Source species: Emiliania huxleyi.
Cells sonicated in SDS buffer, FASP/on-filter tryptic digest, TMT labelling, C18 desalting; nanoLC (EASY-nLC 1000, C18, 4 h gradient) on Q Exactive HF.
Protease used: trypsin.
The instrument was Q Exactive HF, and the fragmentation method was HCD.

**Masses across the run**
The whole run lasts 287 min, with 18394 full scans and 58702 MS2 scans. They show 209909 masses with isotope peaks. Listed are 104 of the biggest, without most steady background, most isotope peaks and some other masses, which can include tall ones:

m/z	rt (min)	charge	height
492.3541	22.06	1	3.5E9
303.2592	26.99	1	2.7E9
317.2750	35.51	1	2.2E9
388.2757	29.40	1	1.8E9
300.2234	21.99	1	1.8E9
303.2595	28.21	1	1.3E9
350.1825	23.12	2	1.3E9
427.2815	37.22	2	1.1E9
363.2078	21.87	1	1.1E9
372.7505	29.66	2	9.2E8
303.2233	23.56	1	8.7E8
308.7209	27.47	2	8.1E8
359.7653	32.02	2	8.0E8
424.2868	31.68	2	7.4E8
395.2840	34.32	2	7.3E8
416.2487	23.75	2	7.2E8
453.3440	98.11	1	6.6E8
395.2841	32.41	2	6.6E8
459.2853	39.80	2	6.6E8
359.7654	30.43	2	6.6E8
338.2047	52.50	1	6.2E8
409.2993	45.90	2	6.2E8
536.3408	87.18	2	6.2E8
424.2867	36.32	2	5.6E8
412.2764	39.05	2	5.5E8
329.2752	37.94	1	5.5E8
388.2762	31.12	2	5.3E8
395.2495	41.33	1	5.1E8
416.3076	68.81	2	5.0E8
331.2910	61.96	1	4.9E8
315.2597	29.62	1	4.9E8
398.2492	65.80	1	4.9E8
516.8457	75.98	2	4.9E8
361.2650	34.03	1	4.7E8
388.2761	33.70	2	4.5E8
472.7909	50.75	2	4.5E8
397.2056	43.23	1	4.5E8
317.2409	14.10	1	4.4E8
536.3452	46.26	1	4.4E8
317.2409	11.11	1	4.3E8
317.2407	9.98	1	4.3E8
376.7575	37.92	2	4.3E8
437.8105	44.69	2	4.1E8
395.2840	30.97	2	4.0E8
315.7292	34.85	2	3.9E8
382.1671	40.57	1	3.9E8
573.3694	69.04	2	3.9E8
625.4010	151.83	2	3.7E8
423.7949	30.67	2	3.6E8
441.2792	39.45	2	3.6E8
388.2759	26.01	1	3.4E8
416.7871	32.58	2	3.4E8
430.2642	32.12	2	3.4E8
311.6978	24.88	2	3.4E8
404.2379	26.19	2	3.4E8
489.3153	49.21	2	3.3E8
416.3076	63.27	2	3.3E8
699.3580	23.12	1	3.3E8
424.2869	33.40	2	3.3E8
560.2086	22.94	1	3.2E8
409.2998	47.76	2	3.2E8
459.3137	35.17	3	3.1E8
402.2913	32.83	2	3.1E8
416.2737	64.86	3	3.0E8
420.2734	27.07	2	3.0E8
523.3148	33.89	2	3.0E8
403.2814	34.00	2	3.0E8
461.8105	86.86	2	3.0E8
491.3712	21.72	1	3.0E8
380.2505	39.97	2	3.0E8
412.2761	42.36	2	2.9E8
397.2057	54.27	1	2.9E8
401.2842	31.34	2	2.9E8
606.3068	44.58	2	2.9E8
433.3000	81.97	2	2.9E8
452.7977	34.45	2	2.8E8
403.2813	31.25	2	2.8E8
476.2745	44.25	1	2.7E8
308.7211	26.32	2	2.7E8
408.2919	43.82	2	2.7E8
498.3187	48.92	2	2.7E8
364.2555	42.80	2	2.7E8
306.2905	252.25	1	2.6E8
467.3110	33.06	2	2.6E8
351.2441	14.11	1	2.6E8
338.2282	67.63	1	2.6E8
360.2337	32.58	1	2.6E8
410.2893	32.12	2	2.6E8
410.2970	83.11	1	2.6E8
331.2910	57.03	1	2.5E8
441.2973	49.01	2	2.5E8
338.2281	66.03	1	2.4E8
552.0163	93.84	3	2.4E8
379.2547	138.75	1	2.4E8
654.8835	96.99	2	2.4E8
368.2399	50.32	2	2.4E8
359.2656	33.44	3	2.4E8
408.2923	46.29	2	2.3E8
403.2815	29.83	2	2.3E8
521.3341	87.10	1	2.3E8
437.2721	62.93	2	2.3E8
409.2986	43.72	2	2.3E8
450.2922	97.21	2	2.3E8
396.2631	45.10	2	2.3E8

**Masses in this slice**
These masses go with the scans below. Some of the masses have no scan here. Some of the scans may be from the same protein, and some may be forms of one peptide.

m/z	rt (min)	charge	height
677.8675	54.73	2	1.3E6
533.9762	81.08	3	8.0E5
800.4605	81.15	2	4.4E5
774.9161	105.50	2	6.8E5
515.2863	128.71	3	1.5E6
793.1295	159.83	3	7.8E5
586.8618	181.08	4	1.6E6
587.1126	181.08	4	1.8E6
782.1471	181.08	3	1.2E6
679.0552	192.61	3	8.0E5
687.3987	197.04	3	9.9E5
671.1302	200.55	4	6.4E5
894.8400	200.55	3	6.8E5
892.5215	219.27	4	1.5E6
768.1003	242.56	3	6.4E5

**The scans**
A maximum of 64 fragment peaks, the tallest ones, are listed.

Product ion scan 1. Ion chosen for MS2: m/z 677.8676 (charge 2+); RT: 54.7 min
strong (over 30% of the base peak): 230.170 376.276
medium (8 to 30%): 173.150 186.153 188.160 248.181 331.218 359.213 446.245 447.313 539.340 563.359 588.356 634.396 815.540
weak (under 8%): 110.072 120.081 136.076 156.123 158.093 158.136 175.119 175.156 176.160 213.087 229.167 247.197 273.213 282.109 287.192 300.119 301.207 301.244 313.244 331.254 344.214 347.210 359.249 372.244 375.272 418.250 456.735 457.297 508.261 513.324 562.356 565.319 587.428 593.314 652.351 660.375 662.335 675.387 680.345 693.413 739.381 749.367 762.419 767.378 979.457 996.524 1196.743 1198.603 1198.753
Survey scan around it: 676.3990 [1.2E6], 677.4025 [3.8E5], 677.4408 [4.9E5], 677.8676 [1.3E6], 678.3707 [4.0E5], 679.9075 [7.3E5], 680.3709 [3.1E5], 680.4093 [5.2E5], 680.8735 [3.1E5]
Hits:
1) [+229.1629]-ESFSSPDK[+229.1629]: 99%
Source protein: Nop domain-containing protein (EHUX00137_LOCUS20362, A0A7S3SGG6)
Interpreted peaks:
- 120.081: imm(F)
- 230.170: cleaved tag
- 282.109: internal SPD-H2O
- 300.119: internal SPD
- 331.218: a1
- 359.213: b1
- 359.249: y1-NH3
- 376.276: y1
- 418.250: a2
- 446.245: b2
- 565.319: a3
- 588.356: y3
- 593.314: b3
- 652.351: a4
- 662.335: b4-H2O
- 675.387: y4
- 680.345: b4
- 739.381: a5
- 749.367: b5-H2O
- 762.419: y5
- 767.378: b5
- 979.457: b7
- 996.524: y7

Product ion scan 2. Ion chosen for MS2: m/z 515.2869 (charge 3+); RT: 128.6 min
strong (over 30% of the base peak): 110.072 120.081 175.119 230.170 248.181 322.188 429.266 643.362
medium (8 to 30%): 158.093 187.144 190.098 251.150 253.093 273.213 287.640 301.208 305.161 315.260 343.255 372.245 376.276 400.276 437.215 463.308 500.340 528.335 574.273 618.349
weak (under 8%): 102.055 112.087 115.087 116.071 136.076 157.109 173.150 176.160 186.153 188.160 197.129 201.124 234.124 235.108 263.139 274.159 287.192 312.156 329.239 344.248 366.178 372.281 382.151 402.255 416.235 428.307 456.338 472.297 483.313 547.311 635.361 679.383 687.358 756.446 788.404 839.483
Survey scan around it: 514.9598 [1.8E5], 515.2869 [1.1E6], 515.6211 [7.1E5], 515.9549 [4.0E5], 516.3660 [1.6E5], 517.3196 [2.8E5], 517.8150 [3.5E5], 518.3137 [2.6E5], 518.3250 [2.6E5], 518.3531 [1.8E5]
Hits:
1) [+229.1629]-AAGVDLTLHDFR: 99%
Source protein: dihydroxy-acid dehydratase (EMIHUDRAFT_423950, R1F5G9)
Interpreted peaks:
- 110.072: imm(H)
- 112.087: imm(R-NH3)
- 120.081: imm(F)
- 157.109: y1-H2O
- 158.093: y1-NH3
- 175.119: y1
- 230.170: cleaved tag
- 251.150: internal LH
- 253.093: internal HD
- 273.213: a1
- 287.640: y4++
- 301.208: b1
- 305.161: y2-NH3
- 322.188: y2
- 344.248: a2
- 366.178: internal LHD
- 372.245: b2
- 429.266: b3
- 437.215: y3
- 500.340: a4
- 528.335: b4
- 574.273: y4
- 643.362: b5
- 687.358: y5
- 756.446: b6
- 788.404: y6
- 839.483: b7-H2O

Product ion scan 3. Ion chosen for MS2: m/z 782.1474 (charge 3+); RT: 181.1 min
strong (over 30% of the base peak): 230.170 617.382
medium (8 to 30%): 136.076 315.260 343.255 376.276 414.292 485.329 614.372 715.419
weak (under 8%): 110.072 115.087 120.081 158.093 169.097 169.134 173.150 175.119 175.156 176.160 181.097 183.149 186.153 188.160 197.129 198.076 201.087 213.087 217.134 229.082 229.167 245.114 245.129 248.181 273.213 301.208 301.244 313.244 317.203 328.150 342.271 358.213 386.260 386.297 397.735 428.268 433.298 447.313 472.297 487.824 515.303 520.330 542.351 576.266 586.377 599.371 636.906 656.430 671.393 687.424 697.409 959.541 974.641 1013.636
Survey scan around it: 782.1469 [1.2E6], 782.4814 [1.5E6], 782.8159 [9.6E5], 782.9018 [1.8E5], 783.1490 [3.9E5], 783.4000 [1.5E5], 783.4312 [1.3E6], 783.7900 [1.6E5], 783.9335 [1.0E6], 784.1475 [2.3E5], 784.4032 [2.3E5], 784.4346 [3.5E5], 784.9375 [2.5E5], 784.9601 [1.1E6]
Hits:
1) [+229.1629]-IAAETPFLANLK[+229.1629]PSGK[+229.1629]: 99%
Source protein: dihydroxy-acid dehydratase (EMIHUDRAFT_423950, R1F5G9)
Interpreted peaks:
- 120.081: imm(F)
- 201.087: internal AE
- 217.134: internal PF-CO
- 230.170: cleaved tag
- 245.129: internal PF
- 315.260: a1
- 328.150: internal ETP
- 343.255: b1
- 358.213: internal PFL
- 376.276: y1
- 386.297: a2
- 414.292: b2
- 433.298: y2
- 485.329: b3
- 487.824: y5++
- 520.330: y3
- 542.351: internal K[+229.1629]PS
- 586.377: a4
- 599.371: y4-H2O
- 614.372: b4
- 617.382: y4
- 636.906: y8++
- 656.430: internal ANLK[+229.1629]
- 687.424: a5
- 697.409: b5-H2O
- 715.419: b5
- 959.541: b7
- 974.641: y5

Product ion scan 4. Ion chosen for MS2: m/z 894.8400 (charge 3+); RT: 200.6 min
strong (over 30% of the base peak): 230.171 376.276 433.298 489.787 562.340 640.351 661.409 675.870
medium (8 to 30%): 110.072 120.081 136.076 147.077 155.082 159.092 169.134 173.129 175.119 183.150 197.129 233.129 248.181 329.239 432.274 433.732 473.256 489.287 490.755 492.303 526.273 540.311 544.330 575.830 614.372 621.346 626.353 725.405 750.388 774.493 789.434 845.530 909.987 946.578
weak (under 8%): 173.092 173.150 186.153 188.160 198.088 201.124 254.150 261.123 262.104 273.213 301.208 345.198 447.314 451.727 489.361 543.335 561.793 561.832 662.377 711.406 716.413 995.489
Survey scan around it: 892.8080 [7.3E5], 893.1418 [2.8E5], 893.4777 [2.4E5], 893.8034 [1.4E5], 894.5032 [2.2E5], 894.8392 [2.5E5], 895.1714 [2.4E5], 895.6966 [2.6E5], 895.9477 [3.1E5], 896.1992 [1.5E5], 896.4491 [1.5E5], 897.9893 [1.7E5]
Hits:
1) [+229.1629]-K[+229.1629]FEDTAEAVQSATALVEGK[+229.1629] picked at isotope +1: 99%
Source protein: Nop domain-containing protein (EHUX00137_LOCUS20362, A0A7S3SGG6)
Interpreted peaks:
- 120.081: imm(F)
- 155.082: internal TA-H2O
- 173.092: internal TA
- 230.171: cleaved tag
- 376.276: y1
- 432.274: b3++
- 433.298: y2
- 489.787: b4++
- 540.311: b5++
- 544.330: y3-H2O
- 562.340: y3
- 575.830: b6++
- 640.351: b7++
- 661.409: y4
- 675.870: b8++
- 725.405: b9++
- 774.493: y5
- 789.434: b10++
- 845.530: y6
- 909.987: y16++
- 946.578: y7

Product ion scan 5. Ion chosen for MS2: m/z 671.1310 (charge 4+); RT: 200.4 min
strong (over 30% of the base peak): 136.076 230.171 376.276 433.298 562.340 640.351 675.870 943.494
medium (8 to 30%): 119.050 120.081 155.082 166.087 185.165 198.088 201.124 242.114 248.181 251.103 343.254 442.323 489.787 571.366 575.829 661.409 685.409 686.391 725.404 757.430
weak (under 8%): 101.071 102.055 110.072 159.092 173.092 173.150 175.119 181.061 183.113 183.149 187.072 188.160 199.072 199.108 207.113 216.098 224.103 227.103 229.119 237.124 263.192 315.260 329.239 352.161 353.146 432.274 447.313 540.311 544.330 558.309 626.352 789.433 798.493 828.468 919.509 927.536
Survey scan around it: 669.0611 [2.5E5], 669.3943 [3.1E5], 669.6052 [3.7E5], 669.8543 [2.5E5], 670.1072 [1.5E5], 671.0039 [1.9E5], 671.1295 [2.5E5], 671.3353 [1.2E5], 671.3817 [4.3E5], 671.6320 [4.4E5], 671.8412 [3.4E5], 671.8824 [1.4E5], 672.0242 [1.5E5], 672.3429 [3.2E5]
Hits:
1) [+229.1629]-K[+229.1629]FEDTAEAVQSATALVEGK[+229.1629]: 99%
Source protein: Nop domain-containing protein (EHUX00137_LOCUS20362, A0A7S3SGG6)
Interpreted peaks:
- 101.071: imm(Q)
- 102.055: imm(E)
- 120.081: imm(F)
- 155.082: internal TA-H2O
- 173.092: internal TA
- 187.072: internal EG
- 198.088: internal QS-H2O
- 201.124: internal VE-CO
- 216.098: internal QS
- 229.119: internal VE
- 230.171: cleaved tag
- 376.276: y1
- 432.274: b3++
- 433.298: y2
- 489.787: b4++
- 540.311: b5++
- 544.330: y3-H2O
- 562.340: y3
- 575.829: b6++
- 640.351: b7++
- 661.409: y4
- 675.870: b8++
- 725.404: b9++
- 757.430: y13-H2O++
- 789.433: b10++

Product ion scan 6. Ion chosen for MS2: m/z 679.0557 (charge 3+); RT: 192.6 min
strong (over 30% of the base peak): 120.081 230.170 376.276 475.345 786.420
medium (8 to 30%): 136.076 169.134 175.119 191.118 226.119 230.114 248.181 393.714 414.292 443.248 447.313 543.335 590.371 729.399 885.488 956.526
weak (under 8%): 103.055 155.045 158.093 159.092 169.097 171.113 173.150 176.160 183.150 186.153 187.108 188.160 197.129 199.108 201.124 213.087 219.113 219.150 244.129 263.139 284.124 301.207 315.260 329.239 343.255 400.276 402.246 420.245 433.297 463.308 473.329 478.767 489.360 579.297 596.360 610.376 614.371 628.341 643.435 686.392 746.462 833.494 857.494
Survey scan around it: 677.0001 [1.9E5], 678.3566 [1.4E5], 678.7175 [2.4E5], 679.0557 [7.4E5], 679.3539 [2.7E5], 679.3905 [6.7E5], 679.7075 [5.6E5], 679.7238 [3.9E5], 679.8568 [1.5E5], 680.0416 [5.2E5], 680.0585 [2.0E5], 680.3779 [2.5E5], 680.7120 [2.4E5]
Hits:
1) [+229.1629]-ALEADGVAFVSGVDVK[+229.1629]: 99%
Source protein: FAD/NAD(P)-binding domain-containing protein (EHUX00137_LOCUS14635, A0A7S3S685)
Interpreted peaks:
- 120.081: imm(F)
- 169.097: internal VS-H2O
- 171.113: internal VA
- 187.108: internal VS
- 191.118: internal AF-CO
- 219.113: internal AF
- 226.119: internal VSG-H2O
- 230.170: cleaved tag
- 244.129: internal VSG
- 301.207: b1
- 376.276: y1
- 414.292: b2
- 475.345: y2
- 543.335: b3
- 590.371: y3
- 596.360: b4-H2O
- 614.371: b4
- 729.399: b5
- 746.462: y5
- 786.420: b6
- 833.494: y6
- 857.494: a7
- 885.488: b7
- 956.526: b8

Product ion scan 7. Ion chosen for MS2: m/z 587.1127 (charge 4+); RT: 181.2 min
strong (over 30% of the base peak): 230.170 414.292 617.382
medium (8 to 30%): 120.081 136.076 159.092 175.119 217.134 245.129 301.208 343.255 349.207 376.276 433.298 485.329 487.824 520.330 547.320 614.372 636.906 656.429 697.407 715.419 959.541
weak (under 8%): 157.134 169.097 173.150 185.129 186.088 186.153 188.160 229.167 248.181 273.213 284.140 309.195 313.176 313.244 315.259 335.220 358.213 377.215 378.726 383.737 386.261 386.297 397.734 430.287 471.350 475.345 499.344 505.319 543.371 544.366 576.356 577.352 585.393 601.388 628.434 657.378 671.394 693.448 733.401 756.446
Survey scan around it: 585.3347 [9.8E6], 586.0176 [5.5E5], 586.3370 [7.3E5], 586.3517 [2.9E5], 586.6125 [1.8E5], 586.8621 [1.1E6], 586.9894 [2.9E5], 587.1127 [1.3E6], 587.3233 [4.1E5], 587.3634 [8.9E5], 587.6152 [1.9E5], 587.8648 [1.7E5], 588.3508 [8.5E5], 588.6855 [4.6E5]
Hits:
1) [+229.1629]-IAAETPFLANLK[+229.1629]PSGK[+229.1629] picked at isotope +1: 99%
Source protein: dihydroxy-acid dehydratase (EMIHUDRAFT_423950, R1F5G9)
Interpreted peaks:
- 120.081: imm(F)
- 157.134: internal LA-CO
- 185.129: internal LA
- 186.088: internal AN
- 217.134: internal PF-CO
- 230.170: cleaved tag
- 245.129: internal PF
- 309.195: y4++
- 315.259: a1
- 343.255: b1
- 358.213: internal PFL
- 376.276: y1
- 386.297: a2
- 414.292: b2
- 433.298: y2
- 471.350: internal LK[+229.1629]
- 485.329: b3
- 487.824: y5++
- 520.330: y3
- 544.366: y6++
- 585.393: internal NLK[+229.1629]
- 601.388: y7++
- 614.372: b4
- 617.382: y4
- 636.906: y8++
- 656.429: internal ANLK[+229.1629]
- 693.448: y9++
- 697.407: b5-H2O
- 715.419: b5
- 959.541: b7

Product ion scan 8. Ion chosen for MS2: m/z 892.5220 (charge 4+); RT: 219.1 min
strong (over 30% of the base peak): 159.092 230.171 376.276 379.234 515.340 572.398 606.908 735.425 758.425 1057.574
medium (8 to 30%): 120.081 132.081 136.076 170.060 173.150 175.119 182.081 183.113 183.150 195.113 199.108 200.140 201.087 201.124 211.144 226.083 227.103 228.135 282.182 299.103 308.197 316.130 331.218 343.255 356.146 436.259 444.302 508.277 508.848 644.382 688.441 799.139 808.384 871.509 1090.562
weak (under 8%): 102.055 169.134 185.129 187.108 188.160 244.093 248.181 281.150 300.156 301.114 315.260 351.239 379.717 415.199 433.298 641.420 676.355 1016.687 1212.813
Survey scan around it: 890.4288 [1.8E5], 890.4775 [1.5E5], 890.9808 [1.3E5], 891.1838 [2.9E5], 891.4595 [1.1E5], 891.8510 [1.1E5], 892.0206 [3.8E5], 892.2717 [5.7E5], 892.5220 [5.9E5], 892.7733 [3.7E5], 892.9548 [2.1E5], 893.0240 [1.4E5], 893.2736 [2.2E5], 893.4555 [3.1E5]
Hits:
1) [+229.1629]-TIAENIADLPPLAEGQDVIYPVSK[+229.1629]PVK[+229.1629] picked at isotope +2: 99%
Source protein: dihydroxy-acid dehydratase (EMIHUDRAFT_423950, R1F5G9)
Interpreted peaks:
- 102.055: imm(E)
- 136.076: imm(Y)
- 230.171: cleaved tag
- 282.182: internal PLA
- 300.156: internal IAD
- 301.114: internal GQD
- 308.197: internal LPP
- 331.218: b1
- 376.276: y1
- 379.234: internal PPLA
- 444.302: b2
- 508.277: internal PPLAE
- 508.848: y5++
- 515.340: b3
- 572.398: y3
- 606.908: y7++
- 641.420: internal PVSK[+229.1629]
- 644.382: b4
- 688.441: y8++
- 758.425: b5
- 799.139: y18+++
- 871.509: b6
- 1016.687: y5
- 1057.574: b8
- 1212.813: y7

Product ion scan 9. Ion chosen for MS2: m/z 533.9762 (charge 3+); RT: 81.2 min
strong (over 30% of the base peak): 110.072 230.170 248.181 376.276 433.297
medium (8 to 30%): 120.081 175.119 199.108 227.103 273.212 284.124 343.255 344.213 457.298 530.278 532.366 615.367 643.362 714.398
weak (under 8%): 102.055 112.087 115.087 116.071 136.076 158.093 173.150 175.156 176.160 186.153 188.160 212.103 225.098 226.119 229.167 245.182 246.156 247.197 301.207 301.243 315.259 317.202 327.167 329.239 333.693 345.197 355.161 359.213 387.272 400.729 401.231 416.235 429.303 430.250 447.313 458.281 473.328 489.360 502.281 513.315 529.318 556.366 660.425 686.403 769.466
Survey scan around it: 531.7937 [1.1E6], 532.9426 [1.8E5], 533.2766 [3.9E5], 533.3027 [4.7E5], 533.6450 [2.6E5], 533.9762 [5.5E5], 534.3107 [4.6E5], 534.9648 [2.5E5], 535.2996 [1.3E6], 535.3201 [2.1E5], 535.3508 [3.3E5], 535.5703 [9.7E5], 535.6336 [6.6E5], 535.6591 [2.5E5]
Hits:
1) [+229.1629]-EGNLAPEGAVGK[+229.1629]: 99%
Source protein: dihydroxy-acid dehydratase (EMIHUDRAFT_423950, R1F5G9)
Interpreted peaks:
- 102.055: imm(E)
- 230.170: cleaved tag
- 284.124: internal PEG
- 355.161: internal APEG
- 359.213: b1
- 376.276: y1
- 416.235: b2
- 433.297: y2
- 502.281: a3
- 530.278: b3
- 532.366: y3
- 615.367: a4
- 643.362: b4
- 660.425: y5
- 686.403: a5
- 714.398: b5

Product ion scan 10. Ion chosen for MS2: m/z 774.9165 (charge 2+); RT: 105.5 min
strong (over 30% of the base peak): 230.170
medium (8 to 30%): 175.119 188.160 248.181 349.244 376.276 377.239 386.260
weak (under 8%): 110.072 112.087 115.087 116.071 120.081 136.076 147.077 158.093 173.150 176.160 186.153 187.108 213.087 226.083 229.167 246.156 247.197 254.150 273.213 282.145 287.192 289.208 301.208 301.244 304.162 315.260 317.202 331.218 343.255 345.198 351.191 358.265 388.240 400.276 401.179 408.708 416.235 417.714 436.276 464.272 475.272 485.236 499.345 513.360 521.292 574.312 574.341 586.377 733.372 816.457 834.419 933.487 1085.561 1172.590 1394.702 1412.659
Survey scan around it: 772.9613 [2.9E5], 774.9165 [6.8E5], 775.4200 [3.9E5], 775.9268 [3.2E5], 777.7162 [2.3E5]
Hits:
1) [+229.1629]-FSGPDTVVVNER: 99%
Source protein: FAD/NAD(P)-binding domain-containing protein (EHUX00137_LOCUS14635, A0A7S3S685)
Interpreted peaks:
- 112.087: imm(R-NH3)
- 120.081: imm(F)
- 158.093: y1-NH3
- 175.119: y1
- 230.170: cleaved tag
- 304.162: y2
- 349.244: a1
- 377.239: b1
- 401.179: y3-NH3
- 436.276: a2
- 464.272: b2
- 521.292: b3
- 733.372: b5
- 816.457: y7
- 834.419: b6
- 933.487: b7
- 1085.561: y10
- 1172.590: y11

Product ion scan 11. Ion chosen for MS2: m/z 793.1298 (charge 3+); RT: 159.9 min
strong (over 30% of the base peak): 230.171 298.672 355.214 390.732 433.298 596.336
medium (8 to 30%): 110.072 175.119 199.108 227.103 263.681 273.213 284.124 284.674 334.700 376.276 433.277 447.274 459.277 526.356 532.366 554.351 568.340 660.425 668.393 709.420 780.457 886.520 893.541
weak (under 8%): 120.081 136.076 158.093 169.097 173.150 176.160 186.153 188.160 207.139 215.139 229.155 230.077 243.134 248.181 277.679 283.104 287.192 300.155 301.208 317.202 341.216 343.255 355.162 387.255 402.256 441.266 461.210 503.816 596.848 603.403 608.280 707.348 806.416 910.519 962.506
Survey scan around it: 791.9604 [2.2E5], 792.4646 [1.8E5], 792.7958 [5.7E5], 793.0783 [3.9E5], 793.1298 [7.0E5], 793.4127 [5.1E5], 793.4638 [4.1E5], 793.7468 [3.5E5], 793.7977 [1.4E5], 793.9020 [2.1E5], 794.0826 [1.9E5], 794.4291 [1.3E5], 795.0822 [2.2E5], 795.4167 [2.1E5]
Hits:
1) [+229.1629]-ATGHIAILEGNLAPEGAVGK[+229.1629] picked at isotope +1: 99%
Source protein: dihydroxy-acid dehydratase (EMIHUDRAFT_423950, R1F5G9)
Interpreted peaks:
- 110.072: imm(H)
- 169.097: internal AP
- 199.108: internal PE-CO
- 215.139: internal LE-CO
- 227.103: internal PE
- 230.171: cleaved tag
- 243.134: internal LE
- 273.213: a1
- 284.124: internal PEG
- 298.672: b4++
- 300.155: internal LEG
- 301.208: b1
- 355.162: internal APEG
- 355.214: b5++
- 376.276: y1
- 390.732: b6++
- 402.256: b2
- 433.298: y2
- 441.266: b3-H2O
- 447.274: b7++
- 459.277: b3
- 503.816: b8++
- 532.366: y3
- 568.340: b9++
- 596.336: b4
- 596.848: b10++
- 603.403: y4
- 660.425: y5
- 709.420: b5
- 780.457: b6
- 886.520: y7
- 893.541: b7

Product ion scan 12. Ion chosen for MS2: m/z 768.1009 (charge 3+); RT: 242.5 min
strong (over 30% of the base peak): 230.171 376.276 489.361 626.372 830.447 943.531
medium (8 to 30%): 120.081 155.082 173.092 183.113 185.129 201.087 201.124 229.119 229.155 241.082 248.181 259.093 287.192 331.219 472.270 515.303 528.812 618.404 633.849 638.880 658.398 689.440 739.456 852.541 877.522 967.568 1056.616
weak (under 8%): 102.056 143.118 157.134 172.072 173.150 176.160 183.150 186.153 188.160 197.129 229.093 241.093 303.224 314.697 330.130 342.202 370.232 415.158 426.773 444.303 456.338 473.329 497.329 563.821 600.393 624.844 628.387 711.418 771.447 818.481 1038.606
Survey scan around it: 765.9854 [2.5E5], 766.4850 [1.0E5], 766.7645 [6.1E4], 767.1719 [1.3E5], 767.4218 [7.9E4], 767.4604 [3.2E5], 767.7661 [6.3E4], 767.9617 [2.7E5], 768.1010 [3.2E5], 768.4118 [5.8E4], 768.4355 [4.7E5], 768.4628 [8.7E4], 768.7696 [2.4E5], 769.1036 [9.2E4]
Hits:
1) [+229.1629]-GLDLSDILAEEVEAELK[+229.1629]: 99%
Source protein: Nop domain-containing protein (EHUX00137_LOCUS20362, A0A7S3SGG6)
Interpreted peaks:
- 102.056: imm(E)
- 230.171: cleaved tag
- 287.192: b1
- 330.130: internal AEE
- 342.202: internal LDL
- 376.276: y1
- 489.361: y2
- 515.303: b3
- 600.393: y3-H2O
- 618.404: y3
- 628.387: b4
- 689.440: y4
- 818.481: y5
- 830.447: b6
- 943.531: b7
- 1038.606: b8-H2O
- 1056.616: b8

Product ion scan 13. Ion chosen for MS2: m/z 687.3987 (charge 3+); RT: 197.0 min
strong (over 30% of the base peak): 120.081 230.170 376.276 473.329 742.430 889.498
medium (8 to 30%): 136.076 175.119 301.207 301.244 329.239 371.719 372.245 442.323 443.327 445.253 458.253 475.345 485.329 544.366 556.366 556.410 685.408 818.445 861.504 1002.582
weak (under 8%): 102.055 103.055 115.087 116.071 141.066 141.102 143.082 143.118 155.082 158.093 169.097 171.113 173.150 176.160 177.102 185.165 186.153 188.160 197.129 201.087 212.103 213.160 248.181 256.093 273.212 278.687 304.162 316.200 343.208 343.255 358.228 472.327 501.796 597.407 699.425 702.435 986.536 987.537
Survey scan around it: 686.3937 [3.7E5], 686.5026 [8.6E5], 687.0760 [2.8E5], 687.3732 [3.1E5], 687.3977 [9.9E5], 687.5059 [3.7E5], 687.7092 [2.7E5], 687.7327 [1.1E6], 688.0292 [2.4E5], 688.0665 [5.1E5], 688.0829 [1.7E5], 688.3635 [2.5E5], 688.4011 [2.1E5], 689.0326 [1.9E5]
Hits:
1) [+229.1629]-AALAEGFLVAADGTAPK[+229.1629]: 99%
Source protein: FAD/NAD(P)-binding domain-containing protein (EHUX00137_LOCUS14635, A0A7S3S685)
Interpreted peaks:
- 102.055: imm(E)
- 115.087: internal AA-CO
- 120.081: imm(F)
- 141.102: internal AP-CO
- 143.082: internal AA
- 143.118: internal VA-CO
- 169.097: internal AP
- 171.113: internal VA
- 185.165: internal LV-CO
- 201.087: internal AE
- 213.160: internal LV
- 230.170: cleaved tag
- 273.212: a1
- 301.207: b1
- 343.208: y5-NH3++
- 372.245: b2
- 376.276: y1
- 473.329: y2
- 485.329: b3
- 544.366: y3
- 556.366: b4
- 685.408: b5
- 702.435: y5
- 742.430: b6
- 861.504: a7
- 889.498: b7
- 1002.582: b8

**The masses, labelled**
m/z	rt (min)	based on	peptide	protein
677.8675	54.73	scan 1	[+229.1629]-ESFSSPDK[+229.1629]	Nop domain-containing protein (A0A7S3SGG6)
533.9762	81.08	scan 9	[+229.1629]-EGNLAPEGAVGK[+229.1629]	dihydroxy-acid dehydratase (R1F5G9)
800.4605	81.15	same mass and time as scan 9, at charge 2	[+229.1629]-EGNLAPEGAVGK[+229.1629]	dihydroxy-acid dehydratase (R1F5G9)
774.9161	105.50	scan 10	[+229.1629]-FSGPDTVVVNER	FAD/NAD(P)-binding domain-containing protein (A0A7S3S685)
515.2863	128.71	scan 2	[+229.1629]-AAGVDLTLHDFR	dihydroxy-acid dehydratase (R1F5G9)
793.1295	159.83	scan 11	[+229.1629]-ATGHIAILEGNLAPEGAVGK[+229.1629] picked at isotope +1	dihydroxy-acid dehydratase (R1F5G9)
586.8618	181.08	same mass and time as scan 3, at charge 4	[+229.1629]-IAAETPFLANLK[+229.1629]PSGK[+229.1629]	dihydroxy-acid dehydratase (R1F5G9)
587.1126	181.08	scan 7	[+229.1629]-IAAETPFLANLK[+229.1629]PSGK[+229.1629] picked at isotope +1	dihydroxy-acid dehydratase (R1F5G9)
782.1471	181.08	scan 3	[+229.1629]-IAAETPFLANLK[+229.1629]PSGK[+229.1629]	dihydroxy-acid dehydratase (R1F5G9)
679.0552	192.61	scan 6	[+229.1629]-ALEADGVAFVSGVDVK[+229.1629]	FAD/NAD(P)-binding domain-containing protein (A0A7S3S685)
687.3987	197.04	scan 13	[+229.1629]-AALAEGFLVAADGTAPK[+229.1629]	FAD/NAD(P)-binding domain-containing protein (A0A7S3S685)
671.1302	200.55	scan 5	[+229.1629]-K[+229.1629]FEDTAEAVQSATALVEGK[+229.1629]	Nop domain-containing protein (A0A7S3SGG6)
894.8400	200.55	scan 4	[+229.1629]-K[+229.1629]FEDTAEAVQSATALVEGK[+229.1629] picked at isotope +1	Nop domain-containing protein (A0A7S3SGG6)
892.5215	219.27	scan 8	[+229.1629]-TIAENIADLPPLAEGQDVIYPVSK[+229.1629]PVK[+229.1629] picked at isotope +2	dihydroxy-acid dehydratase (R1F5G9)
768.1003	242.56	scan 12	[+229.1629]-GLDLSDILAEEVEAELK[+229.1629]	Nop domain-containing protein (A0A7S3SGG6)

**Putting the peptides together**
- Scans 1, 4, 5 and 12: 3 peptides of Nop domain-containing protein (EHUX00137_LOCUS20362, A0A7S3SGG6). These scans cover residues 38-45, 57-75 and 229-245 of its 507 residues.
- Scans 2, 3, 7, 8, 9 and 11: 5 peptides of dihydroxy-acid dehydratase (EMIHUDRAFT_423950, R1F5G9). These scans cover residues 283-294, 296-311 and 347-393 of its 557 residues.
- Scans 6, 10 and 13: 3 peptides of FAD/NAD(P)-binding domain-containing protein (EHUX00137_LOCUS14635, A0A7S3S685). These scans cover residues 117-133, 175-186 and 276-291 of its 421 residues.